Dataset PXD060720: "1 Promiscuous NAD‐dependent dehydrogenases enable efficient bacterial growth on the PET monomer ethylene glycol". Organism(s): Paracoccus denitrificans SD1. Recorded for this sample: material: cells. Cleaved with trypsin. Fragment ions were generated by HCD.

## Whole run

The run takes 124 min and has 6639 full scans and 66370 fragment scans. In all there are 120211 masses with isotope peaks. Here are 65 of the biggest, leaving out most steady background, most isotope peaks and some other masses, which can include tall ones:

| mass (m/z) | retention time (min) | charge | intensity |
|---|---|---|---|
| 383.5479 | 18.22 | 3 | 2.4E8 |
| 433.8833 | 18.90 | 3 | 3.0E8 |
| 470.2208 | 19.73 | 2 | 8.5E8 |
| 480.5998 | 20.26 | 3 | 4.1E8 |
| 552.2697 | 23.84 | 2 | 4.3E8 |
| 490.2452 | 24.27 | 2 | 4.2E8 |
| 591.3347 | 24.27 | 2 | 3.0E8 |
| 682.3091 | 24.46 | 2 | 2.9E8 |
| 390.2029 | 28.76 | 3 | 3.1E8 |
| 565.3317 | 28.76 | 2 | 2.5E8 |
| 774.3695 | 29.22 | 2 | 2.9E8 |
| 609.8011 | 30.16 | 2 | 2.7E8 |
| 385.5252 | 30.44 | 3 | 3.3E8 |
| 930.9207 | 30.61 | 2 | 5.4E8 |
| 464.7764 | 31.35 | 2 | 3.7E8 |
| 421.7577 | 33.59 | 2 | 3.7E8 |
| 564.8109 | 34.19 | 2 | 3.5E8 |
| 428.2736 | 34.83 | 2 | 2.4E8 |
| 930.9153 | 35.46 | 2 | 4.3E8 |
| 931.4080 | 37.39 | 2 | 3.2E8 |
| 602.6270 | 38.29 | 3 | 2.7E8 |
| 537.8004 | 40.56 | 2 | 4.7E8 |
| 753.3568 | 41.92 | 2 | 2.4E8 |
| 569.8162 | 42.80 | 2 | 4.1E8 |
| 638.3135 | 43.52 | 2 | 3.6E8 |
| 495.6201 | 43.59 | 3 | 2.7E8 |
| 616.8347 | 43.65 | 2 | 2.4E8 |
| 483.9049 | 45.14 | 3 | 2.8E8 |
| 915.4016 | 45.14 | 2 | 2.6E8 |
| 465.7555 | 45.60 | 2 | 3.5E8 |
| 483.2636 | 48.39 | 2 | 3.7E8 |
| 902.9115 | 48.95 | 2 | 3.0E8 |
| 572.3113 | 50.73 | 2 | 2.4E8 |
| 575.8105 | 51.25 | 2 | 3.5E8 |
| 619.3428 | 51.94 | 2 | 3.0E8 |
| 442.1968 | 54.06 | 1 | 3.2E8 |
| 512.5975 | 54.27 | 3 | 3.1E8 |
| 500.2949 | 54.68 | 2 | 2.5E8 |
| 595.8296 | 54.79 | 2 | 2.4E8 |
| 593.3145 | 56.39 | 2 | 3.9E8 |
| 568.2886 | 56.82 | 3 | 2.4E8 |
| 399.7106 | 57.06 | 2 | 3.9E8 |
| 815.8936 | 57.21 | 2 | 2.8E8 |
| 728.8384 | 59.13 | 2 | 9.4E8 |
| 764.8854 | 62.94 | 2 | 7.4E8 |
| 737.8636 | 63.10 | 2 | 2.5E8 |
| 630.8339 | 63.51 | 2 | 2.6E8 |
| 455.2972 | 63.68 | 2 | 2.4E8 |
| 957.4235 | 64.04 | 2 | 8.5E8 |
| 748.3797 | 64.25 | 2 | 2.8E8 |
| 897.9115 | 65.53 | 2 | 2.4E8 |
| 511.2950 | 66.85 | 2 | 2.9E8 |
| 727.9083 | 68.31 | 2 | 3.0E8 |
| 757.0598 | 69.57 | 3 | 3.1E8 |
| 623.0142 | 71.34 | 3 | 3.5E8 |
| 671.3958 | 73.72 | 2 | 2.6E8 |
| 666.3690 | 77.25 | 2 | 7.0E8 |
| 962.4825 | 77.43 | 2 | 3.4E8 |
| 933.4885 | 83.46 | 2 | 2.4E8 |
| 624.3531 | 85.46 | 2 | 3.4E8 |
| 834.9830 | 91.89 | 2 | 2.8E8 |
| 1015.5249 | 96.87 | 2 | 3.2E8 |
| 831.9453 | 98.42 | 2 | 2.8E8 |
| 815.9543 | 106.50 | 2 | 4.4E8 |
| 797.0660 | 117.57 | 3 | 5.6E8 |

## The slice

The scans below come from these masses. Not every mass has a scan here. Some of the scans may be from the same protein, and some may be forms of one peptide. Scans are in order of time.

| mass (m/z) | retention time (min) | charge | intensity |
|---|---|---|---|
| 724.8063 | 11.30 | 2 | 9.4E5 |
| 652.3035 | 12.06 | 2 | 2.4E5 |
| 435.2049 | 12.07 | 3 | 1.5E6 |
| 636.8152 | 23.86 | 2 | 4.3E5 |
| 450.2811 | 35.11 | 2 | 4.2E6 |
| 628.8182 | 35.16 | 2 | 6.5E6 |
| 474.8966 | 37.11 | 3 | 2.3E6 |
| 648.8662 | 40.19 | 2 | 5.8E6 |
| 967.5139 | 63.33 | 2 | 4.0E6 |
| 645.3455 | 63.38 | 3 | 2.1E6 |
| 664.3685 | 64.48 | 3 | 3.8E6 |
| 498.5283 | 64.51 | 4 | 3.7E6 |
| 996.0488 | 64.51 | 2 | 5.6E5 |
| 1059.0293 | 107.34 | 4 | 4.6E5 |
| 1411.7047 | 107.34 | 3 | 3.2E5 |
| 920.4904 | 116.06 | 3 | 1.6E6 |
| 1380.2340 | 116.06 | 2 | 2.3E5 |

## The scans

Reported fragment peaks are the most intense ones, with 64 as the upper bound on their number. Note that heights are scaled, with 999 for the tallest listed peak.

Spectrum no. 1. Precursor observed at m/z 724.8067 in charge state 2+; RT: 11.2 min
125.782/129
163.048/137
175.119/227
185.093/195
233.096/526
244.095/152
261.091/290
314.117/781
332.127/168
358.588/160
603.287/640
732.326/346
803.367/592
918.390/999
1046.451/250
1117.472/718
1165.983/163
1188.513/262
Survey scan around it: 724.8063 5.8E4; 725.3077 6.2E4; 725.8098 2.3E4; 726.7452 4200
Fragment matches:
* 175.119 = y1
* 603.287 = y5
* 732.326 = y6
* 803.367 = y7
* 918.390 = y8
* 1046.451 = y9
* 1117.472 = y10
* 1188.513 = y11
* 261.091 = b2
* 332.127 = b3
* 314.117 = b3-18
* 233.096 = a2
* 244.095 = internal QD
Suggested sequence: EMAAQDAEGQQDR
Assignment confidence: 99%
From: Efflux transporter, RND family, MFP subunit (Pden_1780, A1B2Y3)

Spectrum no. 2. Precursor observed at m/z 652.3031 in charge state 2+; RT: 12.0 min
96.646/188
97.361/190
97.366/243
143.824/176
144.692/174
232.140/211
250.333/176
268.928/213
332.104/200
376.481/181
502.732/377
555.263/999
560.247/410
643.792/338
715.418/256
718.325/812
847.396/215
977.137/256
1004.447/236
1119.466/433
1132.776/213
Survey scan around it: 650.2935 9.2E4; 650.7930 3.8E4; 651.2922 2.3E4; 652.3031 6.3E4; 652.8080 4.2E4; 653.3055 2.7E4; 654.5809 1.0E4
Fragment matches:
* 232.140 = y2
* 555.263 = y5
* 718.325 = y6
* 1004.447 = y9
* 502.732 = y9^2
* 1119.466 = y10
* 560.247 = y10^2
* 643.792 = p-17^2
Suggested sequence: LADGTQYGHEGR
Assignment confidence: 90%
From: Efflux transporter, RND family, MFP subunit (Pden_1780, A1B2Y3)

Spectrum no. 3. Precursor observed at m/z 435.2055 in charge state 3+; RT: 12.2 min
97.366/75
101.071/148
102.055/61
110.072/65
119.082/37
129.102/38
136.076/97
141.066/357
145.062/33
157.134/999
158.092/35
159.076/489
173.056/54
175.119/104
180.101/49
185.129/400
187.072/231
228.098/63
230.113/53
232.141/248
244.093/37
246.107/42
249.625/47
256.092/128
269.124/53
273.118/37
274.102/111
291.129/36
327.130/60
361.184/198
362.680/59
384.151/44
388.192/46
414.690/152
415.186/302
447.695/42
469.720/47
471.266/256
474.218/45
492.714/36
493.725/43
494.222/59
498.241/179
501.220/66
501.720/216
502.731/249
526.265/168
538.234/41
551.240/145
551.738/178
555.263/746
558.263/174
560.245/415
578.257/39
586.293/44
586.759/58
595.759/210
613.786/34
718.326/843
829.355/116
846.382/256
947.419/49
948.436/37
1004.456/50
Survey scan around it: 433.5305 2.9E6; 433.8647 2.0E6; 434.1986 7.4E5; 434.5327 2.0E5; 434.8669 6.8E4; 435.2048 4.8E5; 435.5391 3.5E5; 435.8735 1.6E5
Same neutral mass as scan 2, at another charge and at about the same time. The peaks in common include scan 2's y2, y5, y6, y9, y9^2 and y10^2.
Fragment matches:
* 175.119 = y1
* 232.141 = y2
* 361.184 = y3
* 498.241 = y4
* 249.625 = y4^2
* 555.263 = y5
* 718.326 = y6
* 846.382 = y7
* 474.218 = y8^2
* 1004.456 = y9
* 502.731 = y9^2
* 560.245 = y10^2
* 595.759 = y11^2
* 185.129 = b2
* 158.092 = y1-17
* 538.234 = y5-17
* 829.355 = y7-17
* 414.690 = y7-18^2
* 415.186 = y7-17^2
* 493.725 = y9-18^2
* 494.222 = y9-17^2
* 551.240 = y10-18^2
* 586.759 = y11-18^2
* 157.134 = a2
* 141.066 = internal GT-18
* 145.062 = internal DG-28
* 159.076 = internal GT
* 173.056 = internal DG
* 187.072 = internal AD
* 230.113 = internal TQ
* 244.093 = internal ADG
* 256.092 = internal DGT-18
* 274.102 = internal DGT
* 101.071 = imm(Q)
* 102.055 = imm(E)
* 110.072 = imm(H)
* 136.076 = imm(Y)
* 551.738 = y10-18^2 iso1
Suggested sequence: LADGTQYGHEGR
Assignment confidence: 99%
From: Efflux transporter, RND family, MFP subunit (Pden_1780, A1B2Y3)

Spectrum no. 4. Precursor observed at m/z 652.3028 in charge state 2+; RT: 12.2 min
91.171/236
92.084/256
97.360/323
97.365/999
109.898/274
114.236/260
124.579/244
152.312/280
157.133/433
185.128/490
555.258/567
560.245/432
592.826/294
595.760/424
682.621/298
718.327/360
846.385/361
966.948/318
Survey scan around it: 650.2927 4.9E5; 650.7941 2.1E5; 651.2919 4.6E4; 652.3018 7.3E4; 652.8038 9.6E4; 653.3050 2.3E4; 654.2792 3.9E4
Same precursor as scan 2 and at about the same time. Shared peaks include scan 2's y5, y6 and y10^2.
Fragment matches:
* 555.258 = y5
* 718.327 = y6
* 846.385 = y7
* 560.245 = y10^2
* 595.760 = y11^2
* 185.128 = b2
* 157.133 = a2
Suggested sequence: LADGTQYGHEGR
Assignment confidence: 90%
From: Efflux transporter, RND family, MFP subunit (Pden_1780, A1B2Y3)

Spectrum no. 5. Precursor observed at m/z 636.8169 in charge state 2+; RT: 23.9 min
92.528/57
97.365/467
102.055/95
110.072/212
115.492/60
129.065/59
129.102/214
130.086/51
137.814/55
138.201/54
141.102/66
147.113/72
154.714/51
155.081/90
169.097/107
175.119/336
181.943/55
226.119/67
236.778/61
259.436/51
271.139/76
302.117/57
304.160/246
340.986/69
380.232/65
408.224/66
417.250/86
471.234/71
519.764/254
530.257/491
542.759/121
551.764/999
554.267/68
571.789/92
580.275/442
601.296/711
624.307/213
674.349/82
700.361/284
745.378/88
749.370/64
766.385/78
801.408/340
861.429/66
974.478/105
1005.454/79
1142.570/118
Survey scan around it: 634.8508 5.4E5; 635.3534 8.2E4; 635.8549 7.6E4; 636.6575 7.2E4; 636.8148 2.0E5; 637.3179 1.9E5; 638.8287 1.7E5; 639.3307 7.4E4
Fragment matches:
* 175.119 = y1
* 304.160 = y2
* 530.257 = y4
* 601.296 = y5
* 700.361 = y6
* 801.408 = y7
* 1005.454 = y9
* 551.764 = y10^2
* 580.275 = y11^2
* 519.764 = y10-64^2
* 542.759 = y10-18^2
* 408.224 = b5-64
* 141.102 = internal AP-28
* 155.081 = internal GP
* 169.097 = internal AP
* 302.117 = internal PGM(ox)
* 102.055 = imm(E)
Suggested sequence: IGPGM(ox)TVAPEER
Assignment confidence: 99%
From: Efflux transporter, RND family, MFP subunit (Pden_1780, A1B2Y3)

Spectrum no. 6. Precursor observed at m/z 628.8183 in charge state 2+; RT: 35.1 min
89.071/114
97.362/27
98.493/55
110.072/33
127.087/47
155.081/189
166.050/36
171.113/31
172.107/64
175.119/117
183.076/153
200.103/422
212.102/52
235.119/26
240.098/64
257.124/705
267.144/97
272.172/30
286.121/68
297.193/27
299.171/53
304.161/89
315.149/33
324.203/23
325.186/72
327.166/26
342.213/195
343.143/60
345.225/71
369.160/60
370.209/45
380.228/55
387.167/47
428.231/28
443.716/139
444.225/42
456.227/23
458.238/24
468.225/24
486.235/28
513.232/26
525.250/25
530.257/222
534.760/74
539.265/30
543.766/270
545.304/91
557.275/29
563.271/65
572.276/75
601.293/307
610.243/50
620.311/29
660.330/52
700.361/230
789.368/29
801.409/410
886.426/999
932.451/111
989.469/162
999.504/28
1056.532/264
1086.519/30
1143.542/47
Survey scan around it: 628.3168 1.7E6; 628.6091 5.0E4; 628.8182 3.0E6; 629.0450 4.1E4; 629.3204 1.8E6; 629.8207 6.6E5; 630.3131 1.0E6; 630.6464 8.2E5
Compared with scan 5, the neutral mass is about 16.00 Da lighter. Shared peaks include that scan's y1, y2, y4, y5, y6 and y7. Moved by the same mass, divided by the ion's charge: that scan's y9 to 989.469, y10^2 to 543.766, y11^2 to 572.276.
Fragment matches:
* 175.119 = y1
* 304.161 = y2
* 530.257 = y4
* 601.293 = y5
* 700.361 = y6
* 801.409 = y7
* 932.451 = y8
* 989.469 = y9
* 1086.519 = y10
* 543.766 = y10^2
* 1143.542 = y11
* 572.276 = y11^2
* 171.113 = b2
* 325.186 = b4
* 456.227 = b5
* 557.275 = b6
* 513.232 = y4-17
* 486.235 = y9-18^2
* 534.760 = y10-18^2
* 563.271 = y11-18^2
* 539.265 = b6-18
* 297.193 = a4
* 428.231 = a5
* 212.102 = internal GPG
* 286.121 = internal PGM
* 343.143 = internal GPGM
* 387.167 = internal PGMT
Suggested sequence: IGPGMTVAPEER
Assignment confidence: 99%
From: Efflux transporter, RND family, MFP subunit (Pden_1780, A1B2Y3)

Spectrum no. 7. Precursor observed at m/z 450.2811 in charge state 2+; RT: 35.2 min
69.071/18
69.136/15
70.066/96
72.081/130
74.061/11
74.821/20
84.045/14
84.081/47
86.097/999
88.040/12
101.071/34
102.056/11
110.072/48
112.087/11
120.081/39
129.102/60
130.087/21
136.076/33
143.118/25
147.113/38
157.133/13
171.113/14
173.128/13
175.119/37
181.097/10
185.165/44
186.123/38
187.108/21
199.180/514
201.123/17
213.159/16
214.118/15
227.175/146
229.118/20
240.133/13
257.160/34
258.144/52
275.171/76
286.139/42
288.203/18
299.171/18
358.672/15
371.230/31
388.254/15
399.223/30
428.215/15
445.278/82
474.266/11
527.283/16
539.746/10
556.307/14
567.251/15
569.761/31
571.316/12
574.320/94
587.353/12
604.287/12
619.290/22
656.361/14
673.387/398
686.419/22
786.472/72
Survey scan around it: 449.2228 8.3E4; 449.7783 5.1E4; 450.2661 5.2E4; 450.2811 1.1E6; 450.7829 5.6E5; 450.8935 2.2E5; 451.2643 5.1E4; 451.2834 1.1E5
Fragment matches:
* 147.113 = y1
* 275.171 = y2
* 388.254 = y3
* 445.278 = y4
* 574.320 = y5
* 673.387 = y6
* 786.472 = y7
* 227.175 = b2
* 129.102 = y1-18
* 130.087 = y1-17
* 257.160 = y2-18
* 258.144 = y2-17
* 371.230 = y3-17
* 556.307 = y5-18
* 656.361 = y6-17
* 199.180 = a2
* 143.118 = internal GL-28
* 171.113 = internal GL
* 185.165 = internal IV-28
* 201.123 = internal VE-28
* 213.159 = internal IV
* 229.118 = internal VE
* 286.139 = internal VEG
* 299.171 = internal GLQ
* 399.223 = internal IVEG
* 428.215 = internal EGLQ
* 72.081 = imm(V)
* 84.045 = imm(E-18)
* 84.081 = imm(K-17)
* 86.097 = imm(L/I)
* 101.071 = imm(Q)
* 102.056 = imm(E)
Suggested sequence: IIVEGLQK
Assignment confidence: 99%
From: Efflux transporter, RND family, MFP subunit (Pden_1780, A1B2Y3)

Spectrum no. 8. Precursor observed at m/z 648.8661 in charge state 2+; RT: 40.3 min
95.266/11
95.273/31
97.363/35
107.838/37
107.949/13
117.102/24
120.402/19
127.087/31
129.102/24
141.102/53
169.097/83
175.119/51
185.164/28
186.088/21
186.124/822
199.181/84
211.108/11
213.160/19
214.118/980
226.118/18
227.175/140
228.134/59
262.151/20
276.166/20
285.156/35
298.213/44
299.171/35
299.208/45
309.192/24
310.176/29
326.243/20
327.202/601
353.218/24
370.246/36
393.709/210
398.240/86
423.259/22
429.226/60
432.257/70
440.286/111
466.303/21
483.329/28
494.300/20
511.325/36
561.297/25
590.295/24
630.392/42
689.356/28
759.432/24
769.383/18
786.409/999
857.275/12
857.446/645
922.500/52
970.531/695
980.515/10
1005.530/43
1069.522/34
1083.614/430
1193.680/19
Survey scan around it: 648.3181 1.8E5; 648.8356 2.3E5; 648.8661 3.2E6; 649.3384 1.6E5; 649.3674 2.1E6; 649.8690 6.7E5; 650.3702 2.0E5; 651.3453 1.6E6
Fragment matches:
* 175.119 = y1
* 276.166 = y2
* 432.257 = y4
* 561.297 = y5
* 689.356 = y6
* 786.409 = y7
* 393.709 = y7^2
* 857.446 = y8
* 429.226 = y8^2
* 970.531 = y9
* 1083.614 = y10
* 214.118 = b2
* 327.202 = b3
* 440.286 = b4
* 511.325 = b5
* 922.500 = b9
* 769.383 = y7-17
* 309.192 = b3-18
* 310.176 = b3-17
* 423.259 = b4-17
* 494.300 = b5-17
* 186.124 = a2
* 299.208 = a3
* 483.329 = a5
* 141.102 = internal AP-28
* 169.097 = internal AP
* 185.164 = internal VI-28
* 199.181 = internal IL-28
* 213.160 = internal VI
* 226.118 = internal PQ
* 227.175 = internal IL
* 298.213 = internal ILA
* 326.243 = internal VIL
Suggested sequence: NVILAPQEGVTR
Assignment confidence: 99%
From: Efflux transporter, RND family, MFP subunit (Pden_1780, A1B2Y3)

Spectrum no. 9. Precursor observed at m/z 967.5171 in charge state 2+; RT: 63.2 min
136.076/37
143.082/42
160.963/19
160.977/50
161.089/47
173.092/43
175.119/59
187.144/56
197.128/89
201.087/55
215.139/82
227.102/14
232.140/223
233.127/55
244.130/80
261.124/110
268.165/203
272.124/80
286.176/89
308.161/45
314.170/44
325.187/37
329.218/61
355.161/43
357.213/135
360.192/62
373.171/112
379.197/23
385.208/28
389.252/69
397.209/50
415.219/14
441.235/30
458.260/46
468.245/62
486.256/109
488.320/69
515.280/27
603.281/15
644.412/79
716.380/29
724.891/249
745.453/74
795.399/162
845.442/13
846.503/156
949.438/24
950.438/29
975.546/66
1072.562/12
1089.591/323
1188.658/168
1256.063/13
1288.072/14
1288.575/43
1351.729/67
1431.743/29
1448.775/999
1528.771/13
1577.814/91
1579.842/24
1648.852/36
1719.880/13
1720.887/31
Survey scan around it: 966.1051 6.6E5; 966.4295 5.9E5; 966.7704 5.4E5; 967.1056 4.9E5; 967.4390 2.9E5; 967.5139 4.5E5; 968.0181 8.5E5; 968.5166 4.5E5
Fragment matches:
* 175.119 = y1
* 389.252 = y3
* 488.320 = y4
* 644.412 = y6
* 745.453 = y7
* 846.503 = y8
* 975.546 = y9
* 1089.591 = y10
* 1188.658 = y11
* 1351.729 = y12
* 1448.775 = y13
* 724.891 = y13^2
* 1577.814 = y14
* 1648.852 = y15
* 1719.880 = y16
* 215.139 = b2
* 286.176 = b3
* 357.213 = b4
* 486.256 = b5
* 845.442 = b8
* 1072.562 = y10-17
* 1431.743 = y13-17
* 716.380 = y13-17^2
* 197.128 = b2-18
* 268.165 = b3-18
* 468.245 = b5-18
* 187.144 = a2
* 329.218 = a4
* 458.260 = a5
* 143.082 = internal AA
* 173.092 = internal TA
* 201.087 = internal AE
* 227.102 = internal EP
* 233.127 = internal PY-28
* 244.130 = internal TAA
* 261.124 = internal PY
* 272.124 = internal AAE
* 360.192 = internal PYV
* 373.171 = internal TAAE
* 603.281 = internal PYVNE
* 136.076 = imm(Y)
Suggested sequence: LTAAEPYVNETTGVVTLR
Assignment confidence: 99%
From: Efflux transporter, RND family, MFP subunit (Pden_1780, A1B2Y3)

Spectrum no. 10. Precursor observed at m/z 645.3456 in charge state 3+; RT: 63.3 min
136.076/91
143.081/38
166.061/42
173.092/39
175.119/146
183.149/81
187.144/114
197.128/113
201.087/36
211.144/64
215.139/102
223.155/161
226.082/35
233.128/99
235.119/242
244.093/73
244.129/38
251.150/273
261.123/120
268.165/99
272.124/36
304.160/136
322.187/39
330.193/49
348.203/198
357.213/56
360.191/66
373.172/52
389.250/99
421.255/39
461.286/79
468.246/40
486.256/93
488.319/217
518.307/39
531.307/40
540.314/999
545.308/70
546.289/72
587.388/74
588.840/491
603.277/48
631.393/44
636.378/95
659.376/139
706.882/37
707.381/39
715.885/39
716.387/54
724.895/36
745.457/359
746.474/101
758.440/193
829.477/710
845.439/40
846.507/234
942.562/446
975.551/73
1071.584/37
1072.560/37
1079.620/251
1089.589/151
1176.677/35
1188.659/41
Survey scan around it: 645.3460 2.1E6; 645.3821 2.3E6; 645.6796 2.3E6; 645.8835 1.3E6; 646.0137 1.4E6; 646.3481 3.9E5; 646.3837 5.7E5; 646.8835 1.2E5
Same neutral mass as scan 9, at another charge and at about the same time. Recurring here: scan 9's y3, y4, y7, y8, y9, y10, y11 and y13^2.
Fragment matches:
* 175.119 = y1
* 389.250 = y3
* 488.319 = y4
* 587.388 = y5
* 745.457 = y7
* 846.507 = y8
* 975.551 = y9
* 1089.589 = y10
* 1188.659 = y11
* 724.895 = y13^2
* 215.139 = b2
* 357.213 = b4
* 486.256 = b5
* 845.439 = b8
* 829.477 = y8-17
* 1071.584 = y10-18
* 1072.560 = y10-17
* 715.885 = y13-18^2
* 197.128 = b2-18
* 268.165 = b3-18
* 468.246 = b5-18
* 187.144 = a2
* 244.129 = internal TAA
* 272.124 = internal AAE
* 360.191 = internal PYV
* 373.172 = internal TAAE
* 603.277 = internal PYVNE
* 136.076 = imm(Y)
* 716.387 = y13-18^2 iso1
Suggested sequence: LTAAEPYVNETTGVVTLR
Assignment confidence: 99%
From: Efflux transporter, RND family, MFP subunit (Pden_1780, A1B2Y3)
Another precursor seems to contribute: IPHLAVIIEER [z=2] - b2 211.144, y2 304.160, b3 348.203, b4 461.286, y4 546.289, b6 631.393, y5 659.376, y6 758.440, y8 942.562, y9 1079.620, y10 1176.677

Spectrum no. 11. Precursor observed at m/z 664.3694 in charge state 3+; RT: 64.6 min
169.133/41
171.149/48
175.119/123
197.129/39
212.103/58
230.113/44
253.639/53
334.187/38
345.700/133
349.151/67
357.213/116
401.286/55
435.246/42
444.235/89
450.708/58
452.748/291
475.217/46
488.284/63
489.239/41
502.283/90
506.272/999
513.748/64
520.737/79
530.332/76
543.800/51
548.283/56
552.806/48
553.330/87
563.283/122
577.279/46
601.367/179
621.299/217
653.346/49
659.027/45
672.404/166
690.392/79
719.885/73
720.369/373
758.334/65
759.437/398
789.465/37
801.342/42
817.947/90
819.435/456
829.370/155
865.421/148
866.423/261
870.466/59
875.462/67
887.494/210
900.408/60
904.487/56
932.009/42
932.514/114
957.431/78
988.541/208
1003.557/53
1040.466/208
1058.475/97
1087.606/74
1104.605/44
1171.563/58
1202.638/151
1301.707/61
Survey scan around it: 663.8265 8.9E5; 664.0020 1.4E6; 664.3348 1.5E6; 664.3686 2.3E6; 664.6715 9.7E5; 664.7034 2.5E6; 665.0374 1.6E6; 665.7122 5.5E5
Fragment matches:
* 175.119 = y1
* 401.286 = y3
* 530.332 = y4
* 601.367 = y5
* 672.404 = y6
* 759.437 = y7
* 887.494 = y8
* 988.541 = y9
* 1087.606 = y10
* 1202.638 = y11
* 1301.707 = y12
* 719.885 = y13^2
* 817.947 = y15^2
* 875.462 = y16^2
* 932.009 = y17^2
* 357.213 = b3
* 553.330 = b5
* 690.392 = b6
* 345.700 = b6^2
* 789.465 = b7
* 904.487 = b8
* 452.748 = b8^2
* 1003.557 = b9
* 502.283 = b9^2
* 1104.605 = b10
* 552.806 = b10^2
* 870.466 = y8-17
* 435.246 = y8-18^2
* 444.235 = b8-17^2
* 543.800 = b10-18^2
* 169.133 = internal PV-28
* 197.129 = internal PV
* 212.103 = internal TQ-18
* 230.113 = internal TQ
* 334.187 = internal PVH
* 548.283 = internal PVHVD
Suggested sequence: KLDPVHVDVTQSAAELIR
Assignment confidence: 99%
From: Efflux transporter, RND family, MFP subunit (Pden_1780, A1B2Y3)

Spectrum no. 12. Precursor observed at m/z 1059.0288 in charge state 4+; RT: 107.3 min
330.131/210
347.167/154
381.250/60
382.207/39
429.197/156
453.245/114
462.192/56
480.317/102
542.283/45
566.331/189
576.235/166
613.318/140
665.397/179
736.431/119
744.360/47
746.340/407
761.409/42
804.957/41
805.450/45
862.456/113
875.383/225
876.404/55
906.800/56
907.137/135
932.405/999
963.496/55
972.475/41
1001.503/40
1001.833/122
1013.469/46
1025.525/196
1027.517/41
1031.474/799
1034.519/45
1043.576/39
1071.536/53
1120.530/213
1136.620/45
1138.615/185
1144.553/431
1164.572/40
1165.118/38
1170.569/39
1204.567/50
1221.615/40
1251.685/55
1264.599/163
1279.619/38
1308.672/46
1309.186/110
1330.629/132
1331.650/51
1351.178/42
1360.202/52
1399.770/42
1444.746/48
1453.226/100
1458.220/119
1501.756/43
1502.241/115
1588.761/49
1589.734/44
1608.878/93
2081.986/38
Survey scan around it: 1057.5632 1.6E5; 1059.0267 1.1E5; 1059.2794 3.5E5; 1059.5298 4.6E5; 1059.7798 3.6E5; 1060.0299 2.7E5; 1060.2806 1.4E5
Fragment matches:
* 347.167 = y3
* 462.192 = y4
* 576.235 = y5
* 746.340 = y7
* 875.383 = y8
* 932.405 = y9
* 1031.474 = y10
* 1144.553 = y11
* 1330.629 = y12
* 382.207 = b4
* 453.245 = b5
* 566.331 = b6
* 665.397 = b7
* 736.431 = b8
* 1221.615 = b13
* 1013.469 = y10-18
* 381.250 = internal PVAL
* 480.317 = internal PVALV
Suggested sequence: GQPVALVANADNAVEQRPLTILQDMGNSWIVGEGLNDGDR
Assignment confidence: 90%
From: Efflux transporter, RND family, MFP subunit (Pden_1780, A1B2Y3)

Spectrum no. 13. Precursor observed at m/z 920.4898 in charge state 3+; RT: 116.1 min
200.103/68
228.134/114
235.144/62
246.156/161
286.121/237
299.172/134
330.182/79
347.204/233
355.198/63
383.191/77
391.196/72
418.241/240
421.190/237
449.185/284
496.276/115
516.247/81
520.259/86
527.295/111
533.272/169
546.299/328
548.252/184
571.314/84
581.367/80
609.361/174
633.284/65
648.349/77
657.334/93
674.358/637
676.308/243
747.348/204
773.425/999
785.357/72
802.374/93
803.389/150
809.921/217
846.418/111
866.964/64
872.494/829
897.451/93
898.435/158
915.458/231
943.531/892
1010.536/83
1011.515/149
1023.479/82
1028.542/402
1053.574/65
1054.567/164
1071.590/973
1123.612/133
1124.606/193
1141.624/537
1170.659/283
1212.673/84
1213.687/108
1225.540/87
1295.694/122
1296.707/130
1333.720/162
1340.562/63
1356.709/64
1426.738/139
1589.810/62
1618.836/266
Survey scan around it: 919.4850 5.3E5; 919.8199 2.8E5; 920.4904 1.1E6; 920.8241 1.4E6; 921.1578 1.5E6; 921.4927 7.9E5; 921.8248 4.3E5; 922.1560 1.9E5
Fragment matches:
* 246.156 = y2
* 347.204 = y3
* 418.241 = y4
* 546.299 = y5
* 674.358 = y6
* 773.425 = y7
* 872.494 = y8
* 943.531 = y9
* 1071.590 = y10
* 1170.659 = y11
* 1333.720 = y12
* 1618.836 = y15
* 809.921 = y15^2
* 533.272 = b5
* 802.374 = b8
* 915.458 = b9
* 1028.542 = b10
* 1141.624 = b11
* 1295.694 = b13
* 1426.738 = b14
* 1589.810 = b15
* 657.334 = y6-17
* 1053.574 = y10-18
* 1054.567 = y10-17
* 527.295 = y10-18^2
* 330.182 = b3-18
* 516.247 = b5-17
* 897.451 = b9-18
* 898.435 = b9-17
* 1010.536 = b10-18
* 1011.515 = b10-17
* 1123.612 = b11-18
* 1124.606 = b11-17
* 200.103 = internal QA
* 228.134 = internal VQ
* 286.121 = internal PGM
* 299.172 = internal VQA
* 383.191 = internal PDGI
* 391.196 = internal YVQ
* 449.185 = internal PGMY
* 496.276 = internal PDGIL
* 548.252 = internal PGMYV
* 609.361 = internal PDGILL
* 676.308 = internal PGMYVQ
* 1296.707 = b13 iso1
Suggested sequence: LSFANPDGILLPGMYVQAVVQQATAR
Assignment confidence: 99%
From: Efflux transporter, RND family, MFP subunit (Pden_1780, A1B2Y3)

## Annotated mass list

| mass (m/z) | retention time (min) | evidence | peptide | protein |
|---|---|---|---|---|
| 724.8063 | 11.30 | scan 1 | EMAAQDAEGQQDR | Efflux transporter, RND family, MFP subunit (A1B2Y3) |
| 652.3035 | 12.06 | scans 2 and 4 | LADGTQYGHEGR | Efflux transporter, RND family, MFP subunit (A1B2Y3) |
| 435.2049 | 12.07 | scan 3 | LADGTQYGHEGR | Efflux transporter, RND family, MFP subunit (A1B2Y3) |
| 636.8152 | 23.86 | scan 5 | IGPGM(ox)TVAPEER | Efflux transporter, RND family, MFP subunit (A1B2Y3) |
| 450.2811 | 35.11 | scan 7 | IIVEGLQK | Efflux transporter, RND family, MFP subunit (A1B2Y3) |
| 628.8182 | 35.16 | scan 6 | IGPGMTVAPEER | Efflux transporter, RND family, MFP subunit (A1B2Y3) |
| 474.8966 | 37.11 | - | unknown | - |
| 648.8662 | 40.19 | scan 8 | NVILAPQEGVTR | Efflux transporter, RND family, MFP subunit (A1B2Y3) |
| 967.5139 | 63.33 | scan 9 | LTAAEPYVNETTGVVTLR | Efflux transporter, RND family, MFP subunit (A1B2Y3) |
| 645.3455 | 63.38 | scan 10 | LTAAEPYVNETTGVVTLR | Efflux transporter, RND family, MFP subunit (A1B2Y3) |
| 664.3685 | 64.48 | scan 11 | KLDPVHVDVTQSAAELIR | Efflux transporter, RND family, MFP subunit (A1B2Y3) |
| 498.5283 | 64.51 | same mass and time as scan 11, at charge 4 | KLDPVHVDVTQSAAELIR | Efflux transporter, RND family, MFP subunit (A1B2Y3) |
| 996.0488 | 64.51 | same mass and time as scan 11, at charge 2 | KLDPVHVDVTQSAAELIR | Efflux transporter, RND family, MFP subunit (A1B2Y3) |
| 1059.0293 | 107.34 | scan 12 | GQPVALVANADNAVEQRPLTILQDMGNSWIVGEGLNDGDR | Efflux transporter, RND family, MFP subunit (A1B2Y3) |
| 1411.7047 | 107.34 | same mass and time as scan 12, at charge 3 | GQPVALVANADNAVEQRPLTILQDMGNSWIVGEGLNDGDR | Efflux transporter, RND family, MFP subunit (A1B2Y3) |
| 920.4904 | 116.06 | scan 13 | LSFANPDGILLPGMYVQAVVQQATAR | Efflux transporter, RND family, MFP subunit (A1B2Y3) |
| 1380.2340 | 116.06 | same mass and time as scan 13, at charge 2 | LSFANPDGILLPGMYVQAVVQQATAR | Efflux transporter, RND family, MFP subunit (A1B2Y3) |

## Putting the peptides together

- Scans 1, 2, 3, 4, 5, 6, 7, 8, 9, 10, 11, 12 and 13: 9 peptides of Efflux transporter, RND family, MFP subunit (Pden_1780, A1B2Y3). These scans cover residues 206-223, 227-239, 245-312 and 316-375 of its 451 residues.